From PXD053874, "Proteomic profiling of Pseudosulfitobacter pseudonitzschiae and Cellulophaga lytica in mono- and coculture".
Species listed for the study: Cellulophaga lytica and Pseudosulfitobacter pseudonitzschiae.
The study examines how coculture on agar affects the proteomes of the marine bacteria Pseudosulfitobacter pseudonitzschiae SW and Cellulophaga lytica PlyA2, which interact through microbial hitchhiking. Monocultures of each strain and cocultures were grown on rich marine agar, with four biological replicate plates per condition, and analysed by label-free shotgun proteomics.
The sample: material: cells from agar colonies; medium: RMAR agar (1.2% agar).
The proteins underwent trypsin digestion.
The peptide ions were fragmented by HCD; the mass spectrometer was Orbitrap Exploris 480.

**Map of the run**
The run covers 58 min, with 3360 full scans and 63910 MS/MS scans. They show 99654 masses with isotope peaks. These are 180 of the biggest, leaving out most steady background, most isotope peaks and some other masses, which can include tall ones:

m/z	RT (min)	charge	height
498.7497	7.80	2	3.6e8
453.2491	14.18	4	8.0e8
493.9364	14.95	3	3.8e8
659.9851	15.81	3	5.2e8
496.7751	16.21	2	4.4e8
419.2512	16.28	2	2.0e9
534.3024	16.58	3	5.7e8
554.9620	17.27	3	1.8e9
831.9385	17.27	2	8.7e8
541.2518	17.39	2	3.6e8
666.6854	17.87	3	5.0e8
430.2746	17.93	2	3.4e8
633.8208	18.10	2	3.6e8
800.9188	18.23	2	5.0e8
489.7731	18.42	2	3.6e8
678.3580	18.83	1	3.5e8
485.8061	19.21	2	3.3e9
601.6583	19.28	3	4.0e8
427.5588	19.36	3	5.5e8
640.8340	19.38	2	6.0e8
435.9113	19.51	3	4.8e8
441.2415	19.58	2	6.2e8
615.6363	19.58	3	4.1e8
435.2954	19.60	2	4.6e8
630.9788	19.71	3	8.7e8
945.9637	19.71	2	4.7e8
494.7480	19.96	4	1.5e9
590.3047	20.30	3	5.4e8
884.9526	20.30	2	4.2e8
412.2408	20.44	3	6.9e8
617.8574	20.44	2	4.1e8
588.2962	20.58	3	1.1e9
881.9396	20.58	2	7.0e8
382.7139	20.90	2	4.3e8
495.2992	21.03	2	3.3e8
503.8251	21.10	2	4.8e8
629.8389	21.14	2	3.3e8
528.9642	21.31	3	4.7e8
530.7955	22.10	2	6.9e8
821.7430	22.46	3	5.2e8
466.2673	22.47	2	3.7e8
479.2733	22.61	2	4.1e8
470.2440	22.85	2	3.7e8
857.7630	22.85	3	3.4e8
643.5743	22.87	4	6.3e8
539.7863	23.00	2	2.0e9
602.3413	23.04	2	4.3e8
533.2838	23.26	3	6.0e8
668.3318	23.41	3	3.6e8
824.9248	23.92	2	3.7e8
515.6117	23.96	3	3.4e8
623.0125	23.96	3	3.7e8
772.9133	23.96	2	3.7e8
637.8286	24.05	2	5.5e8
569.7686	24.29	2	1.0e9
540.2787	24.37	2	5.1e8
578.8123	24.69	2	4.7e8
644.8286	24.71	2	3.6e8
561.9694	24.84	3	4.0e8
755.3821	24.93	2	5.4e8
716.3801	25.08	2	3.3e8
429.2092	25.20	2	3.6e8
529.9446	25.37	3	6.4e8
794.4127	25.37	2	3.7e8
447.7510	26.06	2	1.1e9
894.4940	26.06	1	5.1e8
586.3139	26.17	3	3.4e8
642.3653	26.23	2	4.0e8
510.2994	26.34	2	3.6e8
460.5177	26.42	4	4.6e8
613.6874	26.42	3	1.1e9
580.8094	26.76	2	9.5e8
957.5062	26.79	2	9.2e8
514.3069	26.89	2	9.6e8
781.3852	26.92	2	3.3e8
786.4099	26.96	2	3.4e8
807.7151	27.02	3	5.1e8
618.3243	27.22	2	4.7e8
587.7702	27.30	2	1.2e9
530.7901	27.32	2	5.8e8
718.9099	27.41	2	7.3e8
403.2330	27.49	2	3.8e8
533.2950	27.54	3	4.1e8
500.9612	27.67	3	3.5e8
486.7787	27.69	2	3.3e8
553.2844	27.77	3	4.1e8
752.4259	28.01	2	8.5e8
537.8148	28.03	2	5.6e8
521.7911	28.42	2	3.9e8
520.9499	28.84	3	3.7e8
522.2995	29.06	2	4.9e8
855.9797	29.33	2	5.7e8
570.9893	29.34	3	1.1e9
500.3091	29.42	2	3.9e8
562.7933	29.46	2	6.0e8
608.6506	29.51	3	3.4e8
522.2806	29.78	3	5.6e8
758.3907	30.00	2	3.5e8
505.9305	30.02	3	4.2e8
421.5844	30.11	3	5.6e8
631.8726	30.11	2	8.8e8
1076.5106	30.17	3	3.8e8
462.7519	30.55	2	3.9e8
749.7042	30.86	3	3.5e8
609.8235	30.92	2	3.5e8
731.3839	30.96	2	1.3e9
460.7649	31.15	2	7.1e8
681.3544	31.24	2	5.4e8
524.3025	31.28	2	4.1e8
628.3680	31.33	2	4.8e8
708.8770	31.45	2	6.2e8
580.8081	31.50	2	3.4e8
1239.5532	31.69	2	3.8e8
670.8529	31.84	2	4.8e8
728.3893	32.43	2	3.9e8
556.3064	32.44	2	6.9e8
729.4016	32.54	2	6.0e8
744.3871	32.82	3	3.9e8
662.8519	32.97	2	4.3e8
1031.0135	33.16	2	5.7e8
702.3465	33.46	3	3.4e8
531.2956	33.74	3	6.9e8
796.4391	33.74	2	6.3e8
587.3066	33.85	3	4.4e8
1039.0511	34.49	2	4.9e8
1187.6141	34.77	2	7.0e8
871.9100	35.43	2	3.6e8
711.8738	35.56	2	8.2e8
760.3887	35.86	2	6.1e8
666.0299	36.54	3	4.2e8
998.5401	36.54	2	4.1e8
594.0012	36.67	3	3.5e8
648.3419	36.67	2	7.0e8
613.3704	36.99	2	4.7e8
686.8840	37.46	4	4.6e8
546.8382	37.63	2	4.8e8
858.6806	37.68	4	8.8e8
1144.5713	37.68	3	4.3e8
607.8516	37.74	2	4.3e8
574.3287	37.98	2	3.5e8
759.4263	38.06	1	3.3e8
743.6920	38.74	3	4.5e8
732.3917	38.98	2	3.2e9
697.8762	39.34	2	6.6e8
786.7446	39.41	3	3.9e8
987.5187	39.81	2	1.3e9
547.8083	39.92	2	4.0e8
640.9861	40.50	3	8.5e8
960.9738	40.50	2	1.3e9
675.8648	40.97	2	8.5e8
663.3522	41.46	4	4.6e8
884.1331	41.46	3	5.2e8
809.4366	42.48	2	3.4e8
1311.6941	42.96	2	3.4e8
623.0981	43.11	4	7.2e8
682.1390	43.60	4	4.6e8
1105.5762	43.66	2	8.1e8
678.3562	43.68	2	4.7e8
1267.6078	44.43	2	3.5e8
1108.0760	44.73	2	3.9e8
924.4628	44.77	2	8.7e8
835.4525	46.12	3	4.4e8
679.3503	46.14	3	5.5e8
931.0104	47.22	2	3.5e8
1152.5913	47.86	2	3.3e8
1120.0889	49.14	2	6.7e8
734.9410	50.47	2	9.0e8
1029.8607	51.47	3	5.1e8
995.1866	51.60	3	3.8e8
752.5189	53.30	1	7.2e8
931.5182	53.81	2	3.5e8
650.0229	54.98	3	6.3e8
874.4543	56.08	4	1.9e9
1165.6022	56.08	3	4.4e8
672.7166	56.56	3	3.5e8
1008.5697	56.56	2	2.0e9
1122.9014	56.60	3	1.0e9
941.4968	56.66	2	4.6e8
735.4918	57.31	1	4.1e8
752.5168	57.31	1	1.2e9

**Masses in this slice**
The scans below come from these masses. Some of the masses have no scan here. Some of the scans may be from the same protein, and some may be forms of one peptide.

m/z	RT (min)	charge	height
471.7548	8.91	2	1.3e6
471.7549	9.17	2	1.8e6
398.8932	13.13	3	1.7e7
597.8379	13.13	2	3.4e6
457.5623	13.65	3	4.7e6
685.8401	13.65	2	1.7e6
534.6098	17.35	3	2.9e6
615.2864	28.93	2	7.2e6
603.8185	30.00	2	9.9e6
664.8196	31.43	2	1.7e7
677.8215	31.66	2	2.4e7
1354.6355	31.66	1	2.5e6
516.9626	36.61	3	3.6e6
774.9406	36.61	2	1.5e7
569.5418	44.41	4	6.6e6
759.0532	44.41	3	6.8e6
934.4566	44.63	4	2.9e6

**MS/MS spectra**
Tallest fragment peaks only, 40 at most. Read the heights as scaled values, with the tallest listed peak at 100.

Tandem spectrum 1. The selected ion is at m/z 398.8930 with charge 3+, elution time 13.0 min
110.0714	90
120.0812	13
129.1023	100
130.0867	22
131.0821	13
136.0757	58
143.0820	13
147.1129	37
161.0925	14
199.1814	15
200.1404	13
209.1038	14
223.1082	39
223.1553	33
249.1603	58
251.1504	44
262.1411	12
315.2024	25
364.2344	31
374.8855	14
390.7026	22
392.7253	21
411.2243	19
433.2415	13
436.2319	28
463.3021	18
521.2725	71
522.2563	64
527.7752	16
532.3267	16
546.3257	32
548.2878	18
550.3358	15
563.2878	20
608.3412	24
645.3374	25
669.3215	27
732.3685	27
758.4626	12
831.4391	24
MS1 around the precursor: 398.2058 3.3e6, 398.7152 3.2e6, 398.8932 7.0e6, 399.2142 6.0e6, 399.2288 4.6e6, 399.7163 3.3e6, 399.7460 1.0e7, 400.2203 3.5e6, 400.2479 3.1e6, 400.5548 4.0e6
Fragment matches: 129.10 y1-H2O; 110.07 imm H; 136.08 imm Y; 251.15 b2; 147.11 y1; 223.16 a2; 364.23 b3; 732.37 y6; 645.34 y5; 831.44 y7; 130.09 y1-NH3; 392.73 b7 2+; 411.22 y3; 548.29 y4; 463.30 b4; 532.33 b5-H2O; 550.34 b5
Candidate: HLIVSPHYTK - 99%

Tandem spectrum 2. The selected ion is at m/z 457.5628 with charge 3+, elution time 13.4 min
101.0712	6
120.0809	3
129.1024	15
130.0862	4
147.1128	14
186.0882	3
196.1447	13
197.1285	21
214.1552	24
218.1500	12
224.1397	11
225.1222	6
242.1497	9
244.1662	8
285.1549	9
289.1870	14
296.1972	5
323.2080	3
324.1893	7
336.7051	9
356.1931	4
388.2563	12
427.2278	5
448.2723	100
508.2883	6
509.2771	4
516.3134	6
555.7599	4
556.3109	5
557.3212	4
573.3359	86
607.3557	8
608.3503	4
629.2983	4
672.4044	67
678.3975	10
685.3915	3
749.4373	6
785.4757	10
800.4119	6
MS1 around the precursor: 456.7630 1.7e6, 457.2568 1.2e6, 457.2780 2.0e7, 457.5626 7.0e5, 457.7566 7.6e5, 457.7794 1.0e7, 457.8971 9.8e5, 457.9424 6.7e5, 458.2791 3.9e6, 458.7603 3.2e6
Fragment matches: 101.07 imm Q; 555.76 y9 2+; 629.30 y10 2+; 120.08 imm F
Candidate: IFSEKQDNAYR - 60%
Apparently also in the isolation window: QLVGQVAAK/2 at m/z 457.28, with 147.11 y1; 218.15 y2; 242.15 b2; 289.19 y3; 388.26 y4; 516.31 y5; 573.34 y6; 672.40 y7

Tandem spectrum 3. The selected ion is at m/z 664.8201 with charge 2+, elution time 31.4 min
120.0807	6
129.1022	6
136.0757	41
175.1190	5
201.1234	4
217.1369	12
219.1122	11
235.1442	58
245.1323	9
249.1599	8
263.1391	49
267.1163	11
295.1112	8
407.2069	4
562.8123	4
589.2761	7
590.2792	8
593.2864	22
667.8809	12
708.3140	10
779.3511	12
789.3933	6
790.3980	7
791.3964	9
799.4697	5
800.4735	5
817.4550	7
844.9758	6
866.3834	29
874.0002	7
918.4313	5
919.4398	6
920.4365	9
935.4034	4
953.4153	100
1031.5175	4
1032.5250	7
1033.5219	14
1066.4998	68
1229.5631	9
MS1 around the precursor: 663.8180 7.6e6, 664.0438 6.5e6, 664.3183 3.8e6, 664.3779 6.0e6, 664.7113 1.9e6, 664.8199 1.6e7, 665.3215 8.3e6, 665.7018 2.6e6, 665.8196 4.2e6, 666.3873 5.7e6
Fragment matches: 953.42 y8; 1066.50 y9; 235.14 a2; 263.14 b2; 136.08 imm Y; 866.38 y7; 593.29 y4; 779.35 y6; 708.31 y5; 1229.56 y10; 175.12 y1; 201.12 internal IS; 935.40 y8-H2O; 407.21 y3
Candidate: VYISSADWMTR - 99%
Apparently also in the isolation window: YMLESIGPEMR/2 at m/z 663.32, with 295.11 b2; 589.28 y5; 789.39 y7; 918.43 y8; 1031.52 y9

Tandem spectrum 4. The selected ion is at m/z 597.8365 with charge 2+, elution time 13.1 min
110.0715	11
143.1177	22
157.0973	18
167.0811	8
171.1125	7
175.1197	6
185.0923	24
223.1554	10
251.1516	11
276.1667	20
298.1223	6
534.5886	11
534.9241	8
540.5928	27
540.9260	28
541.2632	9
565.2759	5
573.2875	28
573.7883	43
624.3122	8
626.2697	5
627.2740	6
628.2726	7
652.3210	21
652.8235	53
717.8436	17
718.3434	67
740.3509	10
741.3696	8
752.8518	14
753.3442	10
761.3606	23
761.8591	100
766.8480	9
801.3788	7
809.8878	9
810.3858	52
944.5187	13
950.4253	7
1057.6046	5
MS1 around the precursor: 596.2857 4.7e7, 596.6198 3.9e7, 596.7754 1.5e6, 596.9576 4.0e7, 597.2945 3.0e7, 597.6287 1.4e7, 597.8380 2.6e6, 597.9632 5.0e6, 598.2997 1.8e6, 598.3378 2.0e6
Fragment matches: 944.52 y8; 110.07 imm H; 251.15 b2; 223.16 a2; 1057.60 y9
Candidate: HLIVSPHYTK - 60%

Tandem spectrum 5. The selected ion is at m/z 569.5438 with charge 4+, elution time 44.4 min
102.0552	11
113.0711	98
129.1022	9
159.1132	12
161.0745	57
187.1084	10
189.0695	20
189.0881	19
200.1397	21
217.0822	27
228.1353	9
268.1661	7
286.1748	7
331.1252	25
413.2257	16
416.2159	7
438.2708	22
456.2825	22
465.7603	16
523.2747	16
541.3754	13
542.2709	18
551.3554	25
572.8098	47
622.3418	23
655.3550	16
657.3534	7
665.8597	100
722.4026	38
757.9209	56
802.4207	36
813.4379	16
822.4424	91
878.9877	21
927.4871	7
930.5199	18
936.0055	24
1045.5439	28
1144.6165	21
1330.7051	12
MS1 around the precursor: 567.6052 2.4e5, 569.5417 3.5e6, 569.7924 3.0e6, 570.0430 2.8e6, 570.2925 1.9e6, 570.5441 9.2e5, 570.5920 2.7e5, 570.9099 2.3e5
Fragment matches: 665.86 y11 2+; 822.44 y14 2+; 161.07 a2; 757.92 y13 2+; 572.81 y9 2+; 722.40 y12 2+; 802.42 y6; 1045.54 y8; 217.08 internal SE; 331.13 internal SEN; 936.01 y16 2+; 622.34 y10 2+; 200.14 internal NI-CO; 1144.62 y9; 878.99 y15 2+; 189.07 b2; 189.09 internal SE-CO; 930.52 y7; 542.27 y4; 813.44 y14-H2O 2+; 523.27 y8 2+; 655.36 y5; 413.23 y3; 465.76 y7 2+; 1330.71 y11; 159.11 internal SV-CO; 102.06 imm E; 187.11 internal SV; 228.14 internal NI; 286.17 internal SVV; 657.35 y11-NH3 2+; 268.17 internal SVV-H2O; 927.49 y16-NH3 2+
Candidate: GMSENIEAISVVDKFLEHTR - 99%

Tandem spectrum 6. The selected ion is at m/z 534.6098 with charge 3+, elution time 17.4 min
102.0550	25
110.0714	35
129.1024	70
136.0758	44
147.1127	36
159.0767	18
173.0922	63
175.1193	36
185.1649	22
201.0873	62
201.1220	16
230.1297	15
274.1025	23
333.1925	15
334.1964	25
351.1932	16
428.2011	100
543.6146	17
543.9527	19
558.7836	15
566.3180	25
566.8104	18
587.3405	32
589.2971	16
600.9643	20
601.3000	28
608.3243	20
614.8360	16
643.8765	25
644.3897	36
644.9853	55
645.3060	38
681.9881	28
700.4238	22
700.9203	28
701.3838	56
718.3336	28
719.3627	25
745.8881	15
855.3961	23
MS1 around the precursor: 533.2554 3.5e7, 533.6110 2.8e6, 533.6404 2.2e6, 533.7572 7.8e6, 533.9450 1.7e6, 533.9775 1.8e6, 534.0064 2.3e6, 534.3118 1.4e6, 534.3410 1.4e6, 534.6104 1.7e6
Fragment matches: no assignments
Candidate: not identified

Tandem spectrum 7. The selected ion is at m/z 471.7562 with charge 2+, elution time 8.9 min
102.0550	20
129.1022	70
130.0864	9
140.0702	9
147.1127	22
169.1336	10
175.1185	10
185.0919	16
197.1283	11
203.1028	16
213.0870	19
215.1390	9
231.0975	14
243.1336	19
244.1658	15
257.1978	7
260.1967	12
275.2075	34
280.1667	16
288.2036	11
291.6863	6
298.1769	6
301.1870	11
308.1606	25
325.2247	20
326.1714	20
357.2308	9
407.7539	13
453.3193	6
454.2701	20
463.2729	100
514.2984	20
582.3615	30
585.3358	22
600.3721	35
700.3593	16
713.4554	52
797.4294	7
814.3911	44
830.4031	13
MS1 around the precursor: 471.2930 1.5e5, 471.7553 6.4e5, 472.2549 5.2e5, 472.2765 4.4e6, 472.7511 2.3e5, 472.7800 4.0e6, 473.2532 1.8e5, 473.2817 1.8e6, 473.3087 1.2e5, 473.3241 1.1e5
Fragment matches: 814.39 y7; 585.34 y5; 514.30 y4; 102.06 imm E; 700.36 y6; 288.20 y2; 175.12 y1
Candidate: KNDAPELR - 99%

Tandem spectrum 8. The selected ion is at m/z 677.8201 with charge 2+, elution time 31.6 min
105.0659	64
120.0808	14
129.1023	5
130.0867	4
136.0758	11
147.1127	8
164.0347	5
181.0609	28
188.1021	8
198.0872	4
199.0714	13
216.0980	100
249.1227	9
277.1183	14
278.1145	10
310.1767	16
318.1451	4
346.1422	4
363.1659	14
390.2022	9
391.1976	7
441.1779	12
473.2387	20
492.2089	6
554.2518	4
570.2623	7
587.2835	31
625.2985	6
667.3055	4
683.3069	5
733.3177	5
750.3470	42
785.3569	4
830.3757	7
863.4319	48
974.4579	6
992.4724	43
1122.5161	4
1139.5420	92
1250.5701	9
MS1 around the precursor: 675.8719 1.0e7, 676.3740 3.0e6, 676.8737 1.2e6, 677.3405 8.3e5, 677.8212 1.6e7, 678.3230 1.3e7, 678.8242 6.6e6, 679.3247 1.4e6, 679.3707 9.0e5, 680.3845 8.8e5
Fragment matches: 216.10 b2; 1139.54 y8; 863.43 y6; 992.47 y7; 750.35 y5; 587.28 y4; 473.24 y3; 310.18 y2; 277.12 internal FE; 120.08 imm F; 363.17 b3; 199.07 b2-NH3; 441.18 internal YNY; 136.08 imm Y; 278.11 internal YN; 390.20 internal FEL; 1250.57 y9-NH3; 249.12 internal FE-CO; 188.10 a2; 147.11 y1; 391.20 internal LYN; 974.46 y7-H2O; 492.21 b4; 625.30 y9-H2O 2+; 129.10 y1-H2O; 733.32 y5-NH3; 1122.52 y8-NH3; 346.14 b3-NH3; 198.09 b2-H2O; 130.09 y1-NH3
Candidate: SQFELYNYYK - 99%

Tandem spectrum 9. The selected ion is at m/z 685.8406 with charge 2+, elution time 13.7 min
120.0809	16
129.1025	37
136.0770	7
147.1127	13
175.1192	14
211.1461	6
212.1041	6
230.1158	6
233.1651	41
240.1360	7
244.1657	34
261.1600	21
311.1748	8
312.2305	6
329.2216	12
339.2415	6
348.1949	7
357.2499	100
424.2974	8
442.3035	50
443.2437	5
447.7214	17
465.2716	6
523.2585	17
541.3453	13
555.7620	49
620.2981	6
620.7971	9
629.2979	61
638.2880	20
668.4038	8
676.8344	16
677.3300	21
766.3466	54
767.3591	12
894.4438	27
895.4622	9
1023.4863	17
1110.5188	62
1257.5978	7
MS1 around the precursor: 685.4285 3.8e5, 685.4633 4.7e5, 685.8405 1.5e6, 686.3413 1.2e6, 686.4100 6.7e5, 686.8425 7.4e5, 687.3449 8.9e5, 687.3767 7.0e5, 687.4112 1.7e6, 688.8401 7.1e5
Fragment matches: 1110.52 y9; 629.30 y10 2+; 766.35 y6; 555.76 y9 2+; 233.17 a2; 894.44 y7; 677.33 precursor-NH3 2+; 261.16 b2; 638.29 y5; 523.26 y4; 1023.49 y8; 447.72 y7 2+; 120.08 imm F; 676.83 precursor-H2O 2+; 175.12 y1; 620.80 y10-H2O 2+ isotope; 348.19 b3; 1257.60 y10; 136.08 imm Y; 620.30 y10-H2O 2+
Candidate: IFSEKQDNAYR - 99%

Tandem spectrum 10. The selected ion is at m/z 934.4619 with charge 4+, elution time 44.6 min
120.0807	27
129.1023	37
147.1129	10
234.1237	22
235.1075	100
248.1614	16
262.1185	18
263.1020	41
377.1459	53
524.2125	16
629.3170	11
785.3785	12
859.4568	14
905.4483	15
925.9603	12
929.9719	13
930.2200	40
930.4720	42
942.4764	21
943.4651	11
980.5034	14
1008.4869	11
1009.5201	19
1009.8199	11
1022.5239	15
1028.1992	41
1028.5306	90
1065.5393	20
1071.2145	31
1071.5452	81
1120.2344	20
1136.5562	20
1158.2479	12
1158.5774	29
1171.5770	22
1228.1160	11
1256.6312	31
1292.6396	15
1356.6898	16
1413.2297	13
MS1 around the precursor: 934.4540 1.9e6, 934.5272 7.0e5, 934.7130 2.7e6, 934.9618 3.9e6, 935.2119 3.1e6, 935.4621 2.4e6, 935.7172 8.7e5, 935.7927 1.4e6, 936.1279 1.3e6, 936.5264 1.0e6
Fragment matches: 235.11 a2; 1028.53 y26 3+ isotope; 1071.55 y17 2+; 377.15 b3; 263.10 b2; 1028.20 y26 3+; 129.10 y1-H2O; 1071.21 y27 3+; 1256.63 y10; 1158.58 y29 3+ isotope; 120.08 imm F; 234.12 internal FN-CO; 1171.58 y19 2+; 942.48 y23 3+; 1120.23 y28 3+; 262.12 internal FN; 1356.69 y22 2+; 524.21 b4; 248.16 y2; 859.46 y7; 1413.23 y23 2+; 1158.25 y29 3+; 1228.12 y20 2+; 147.11 y1
Candidate: DFNFEGSILEQIAEKDHLQYTPYHTFSYITK - 90%

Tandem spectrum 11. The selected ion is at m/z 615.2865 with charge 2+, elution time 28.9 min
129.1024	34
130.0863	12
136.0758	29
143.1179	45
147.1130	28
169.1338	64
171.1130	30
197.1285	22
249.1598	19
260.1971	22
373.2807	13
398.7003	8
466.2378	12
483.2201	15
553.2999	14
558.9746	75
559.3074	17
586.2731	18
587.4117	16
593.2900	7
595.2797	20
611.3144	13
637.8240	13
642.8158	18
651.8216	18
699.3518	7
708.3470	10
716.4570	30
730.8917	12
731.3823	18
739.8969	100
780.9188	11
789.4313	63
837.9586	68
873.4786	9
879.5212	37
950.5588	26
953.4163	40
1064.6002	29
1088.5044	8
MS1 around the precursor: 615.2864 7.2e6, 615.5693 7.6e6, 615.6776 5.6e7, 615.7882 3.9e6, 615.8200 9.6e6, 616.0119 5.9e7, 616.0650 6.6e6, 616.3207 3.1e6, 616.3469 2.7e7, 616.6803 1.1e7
Fragment matches: 953.42 y8; 136.08 imm Y; 249.16 a2; 593.29 y4
Candidate: YISSADWMTR - 55%

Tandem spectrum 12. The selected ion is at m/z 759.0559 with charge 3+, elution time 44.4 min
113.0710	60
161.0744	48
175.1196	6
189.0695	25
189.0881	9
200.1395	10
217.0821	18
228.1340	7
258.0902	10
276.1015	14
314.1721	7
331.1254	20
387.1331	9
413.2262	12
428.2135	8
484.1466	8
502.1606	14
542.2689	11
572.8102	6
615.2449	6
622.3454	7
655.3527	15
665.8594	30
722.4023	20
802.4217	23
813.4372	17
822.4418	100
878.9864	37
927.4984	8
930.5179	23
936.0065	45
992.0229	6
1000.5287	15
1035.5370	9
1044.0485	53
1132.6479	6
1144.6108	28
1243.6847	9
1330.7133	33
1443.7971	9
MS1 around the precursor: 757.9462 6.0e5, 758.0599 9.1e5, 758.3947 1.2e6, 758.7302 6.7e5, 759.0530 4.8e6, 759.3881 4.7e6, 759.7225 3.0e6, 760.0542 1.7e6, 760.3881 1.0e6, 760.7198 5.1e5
The same neutral mass as scan 5, at another charge and at about the same time. Recurring here: scan 5's y9 2+, y10 2+, y11, y11 2+, y12 2+, y14 2+, y15 2+ and y16 2+.
Fragment matches: 822.44 y14 2+; 1044.05 y18 2+; 161.07 a2; 936.01 y16 2+; 878.99 y15 2+; 1330.71 y11; 665.86 y11 2+; 1144.61 y9; 189.07 b2; 930.52 y7; 802.42 y6; 331.13 internal SEN; 722.40 y12 2+; 217.08 internal SE; 813.44 y14-H2O 2+; 1000.53 y17 2+; 655.35 y5; 502.16 b5-NH3; 276.10 b3; 413.23 y3; 542.27 y4; 258.09 b3-H2O; 200.14 internal NI-CO; 387.13 b4-H2O; 189.09 internal SE-CO; 1035.54 y18-NH3 2+; 1443.80 y12; 1243.68 y10; 428.21 internal NIEA; 927.50 y16-NH3 2+; 314.17 internal IEA; 622.35 y10 2+; 228.13 internal NI; 572.81 y9 2+; 992.02 y17-NH3 2+; 175.12 y1; 615.24 b6-NH3
Candidate: GMSENIEAISVVDKFLEHTR - 99%

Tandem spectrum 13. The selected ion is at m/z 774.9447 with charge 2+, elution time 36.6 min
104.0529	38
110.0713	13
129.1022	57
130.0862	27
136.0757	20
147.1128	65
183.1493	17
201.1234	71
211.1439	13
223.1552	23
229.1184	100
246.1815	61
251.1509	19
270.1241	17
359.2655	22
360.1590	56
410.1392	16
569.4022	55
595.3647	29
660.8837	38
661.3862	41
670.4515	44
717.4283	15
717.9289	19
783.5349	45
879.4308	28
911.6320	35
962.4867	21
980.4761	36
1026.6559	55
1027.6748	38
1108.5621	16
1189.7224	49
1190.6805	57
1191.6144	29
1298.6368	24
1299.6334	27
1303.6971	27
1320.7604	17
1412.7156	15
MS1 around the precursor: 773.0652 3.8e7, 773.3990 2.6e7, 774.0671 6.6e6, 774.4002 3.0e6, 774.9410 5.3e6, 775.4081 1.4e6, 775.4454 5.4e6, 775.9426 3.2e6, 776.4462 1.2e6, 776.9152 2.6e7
Fragment matches: 229.12 b2; 201.12 a2; 147.11 y1; 246.18 y2; 129.10 y1-H2O; 360.16 b3; 569.40 y5; 1026.66 y9; 1189.72 y10; 783.53 y7; 670.45 y6; 661.39 y11 2+ isotope; 104.05 imm M; 660.88 y11 2+; 980.48 b8; 911.63 y8; 595.36 y10 2+; 879.43 b7; 1303.70 b11; 130.09 y1-NH3; 359.27 y3; 136.08 imm Y; 717.93 y12 2+ isotope; 183.15 internal PL-CO; 1320.76 y11; 410.14 internal MYD; 717.43 y12 2+; 211.14 internal PL
Candidate: DLMYDKITPLLVK - 99%

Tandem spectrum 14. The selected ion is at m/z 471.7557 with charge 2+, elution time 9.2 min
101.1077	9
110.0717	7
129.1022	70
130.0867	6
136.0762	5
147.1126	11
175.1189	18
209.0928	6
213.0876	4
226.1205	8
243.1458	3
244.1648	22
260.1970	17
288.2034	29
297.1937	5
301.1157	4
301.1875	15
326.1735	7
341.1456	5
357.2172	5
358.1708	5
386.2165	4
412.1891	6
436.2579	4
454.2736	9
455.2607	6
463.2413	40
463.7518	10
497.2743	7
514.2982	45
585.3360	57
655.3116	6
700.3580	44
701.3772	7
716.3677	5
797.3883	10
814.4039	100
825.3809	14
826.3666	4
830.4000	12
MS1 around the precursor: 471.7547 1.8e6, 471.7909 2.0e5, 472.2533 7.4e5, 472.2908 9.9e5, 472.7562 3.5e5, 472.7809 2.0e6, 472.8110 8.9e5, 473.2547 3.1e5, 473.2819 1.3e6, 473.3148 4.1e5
The same precursor as scan 7 and at about the same time. Recurring here: scan 7's y1, y2, y4, y5, y6 and y7.
Fragment matches: 814.40 y7; 585.34 y5; 514.30 y4; 700.36 y6; 463.24 precursor-NH3 2+; 288.20 y2; 175.12 y1; 101.11 a1; 226.12 b2-NH3; 497.27 y4-NH3; 655.31 b6; 341.15 b3-NH3; 358.17 b3; 301.12 internal NDA; 243.15 b2
Candidate: KNDAPELR - 99%

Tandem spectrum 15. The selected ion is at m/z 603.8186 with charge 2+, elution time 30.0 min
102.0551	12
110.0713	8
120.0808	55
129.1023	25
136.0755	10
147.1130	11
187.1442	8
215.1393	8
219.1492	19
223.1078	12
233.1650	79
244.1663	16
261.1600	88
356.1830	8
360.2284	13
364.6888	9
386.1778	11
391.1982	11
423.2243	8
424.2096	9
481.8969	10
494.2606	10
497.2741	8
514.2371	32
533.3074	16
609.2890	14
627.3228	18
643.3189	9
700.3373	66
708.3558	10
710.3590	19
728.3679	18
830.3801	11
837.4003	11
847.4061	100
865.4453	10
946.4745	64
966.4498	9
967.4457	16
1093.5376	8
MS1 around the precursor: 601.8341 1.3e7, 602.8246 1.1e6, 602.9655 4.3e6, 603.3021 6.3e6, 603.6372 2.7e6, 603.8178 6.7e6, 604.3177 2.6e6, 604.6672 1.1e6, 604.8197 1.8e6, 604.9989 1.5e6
Fragment matches: 847.41 y8; 261.16 b2; 233.17 a2; 700.34 y7; 946.47 y9; 120.08 imm F; 129.10 y1-H2O; 244.17 y2; 360.23 b3; 147.11 y1; 830.38 y8-NH3; 424.21 y8 2+; 643.32 y6; 1093.54 y10
Candidate: LFVFGNNGNPK - 99%

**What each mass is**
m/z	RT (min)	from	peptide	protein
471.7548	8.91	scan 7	KNDAPELR	ppk
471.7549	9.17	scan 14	KNDAPELR	ppk
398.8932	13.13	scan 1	HLIVSPHYTK	ppk
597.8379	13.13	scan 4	HLIVSPHYTK (uncertain)	ppk, if the peptide is right
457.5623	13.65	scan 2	IFSEKQDNAYR (uncertain)	ppk, if the peptide is right
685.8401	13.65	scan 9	IFSEKQDNAYR	ppk
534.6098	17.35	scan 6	unassigned	-
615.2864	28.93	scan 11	YISSADWMTR (uncertain)	ppk, if the peptide is right
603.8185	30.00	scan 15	LFVFGNNGNPK	ppk
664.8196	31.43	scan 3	VYISSADWMTR	ppk
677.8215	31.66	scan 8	SQFELYNYYK	ppk
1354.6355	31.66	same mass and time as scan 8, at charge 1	SQFELYNYYK	ppk
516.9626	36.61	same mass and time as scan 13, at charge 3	DLMYDKITPLLVK	ppk
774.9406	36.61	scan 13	DLMYDKITPLLVK	ppk
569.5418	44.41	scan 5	GMSENIEAISVVDKFLEHTR	ppk
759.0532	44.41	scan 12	GMSENIEAISVVDKFLEHTR	ppk
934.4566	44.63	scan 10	DFNFEGSILEQIAEKDHLQYTPYHTFSYITK	ppk

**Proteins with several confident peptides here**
- Scans 1, 3, 5, 7, 8, 9, 10, 12, 13, 14 and 15: 9 peptides of Polyphosphate kinase (ppk, F0RIP0). These scans cover residues 317-360, 507-516, 580-621 and 658-686 of its 691 residues. Scans 2, 4 and 11 may belong here too.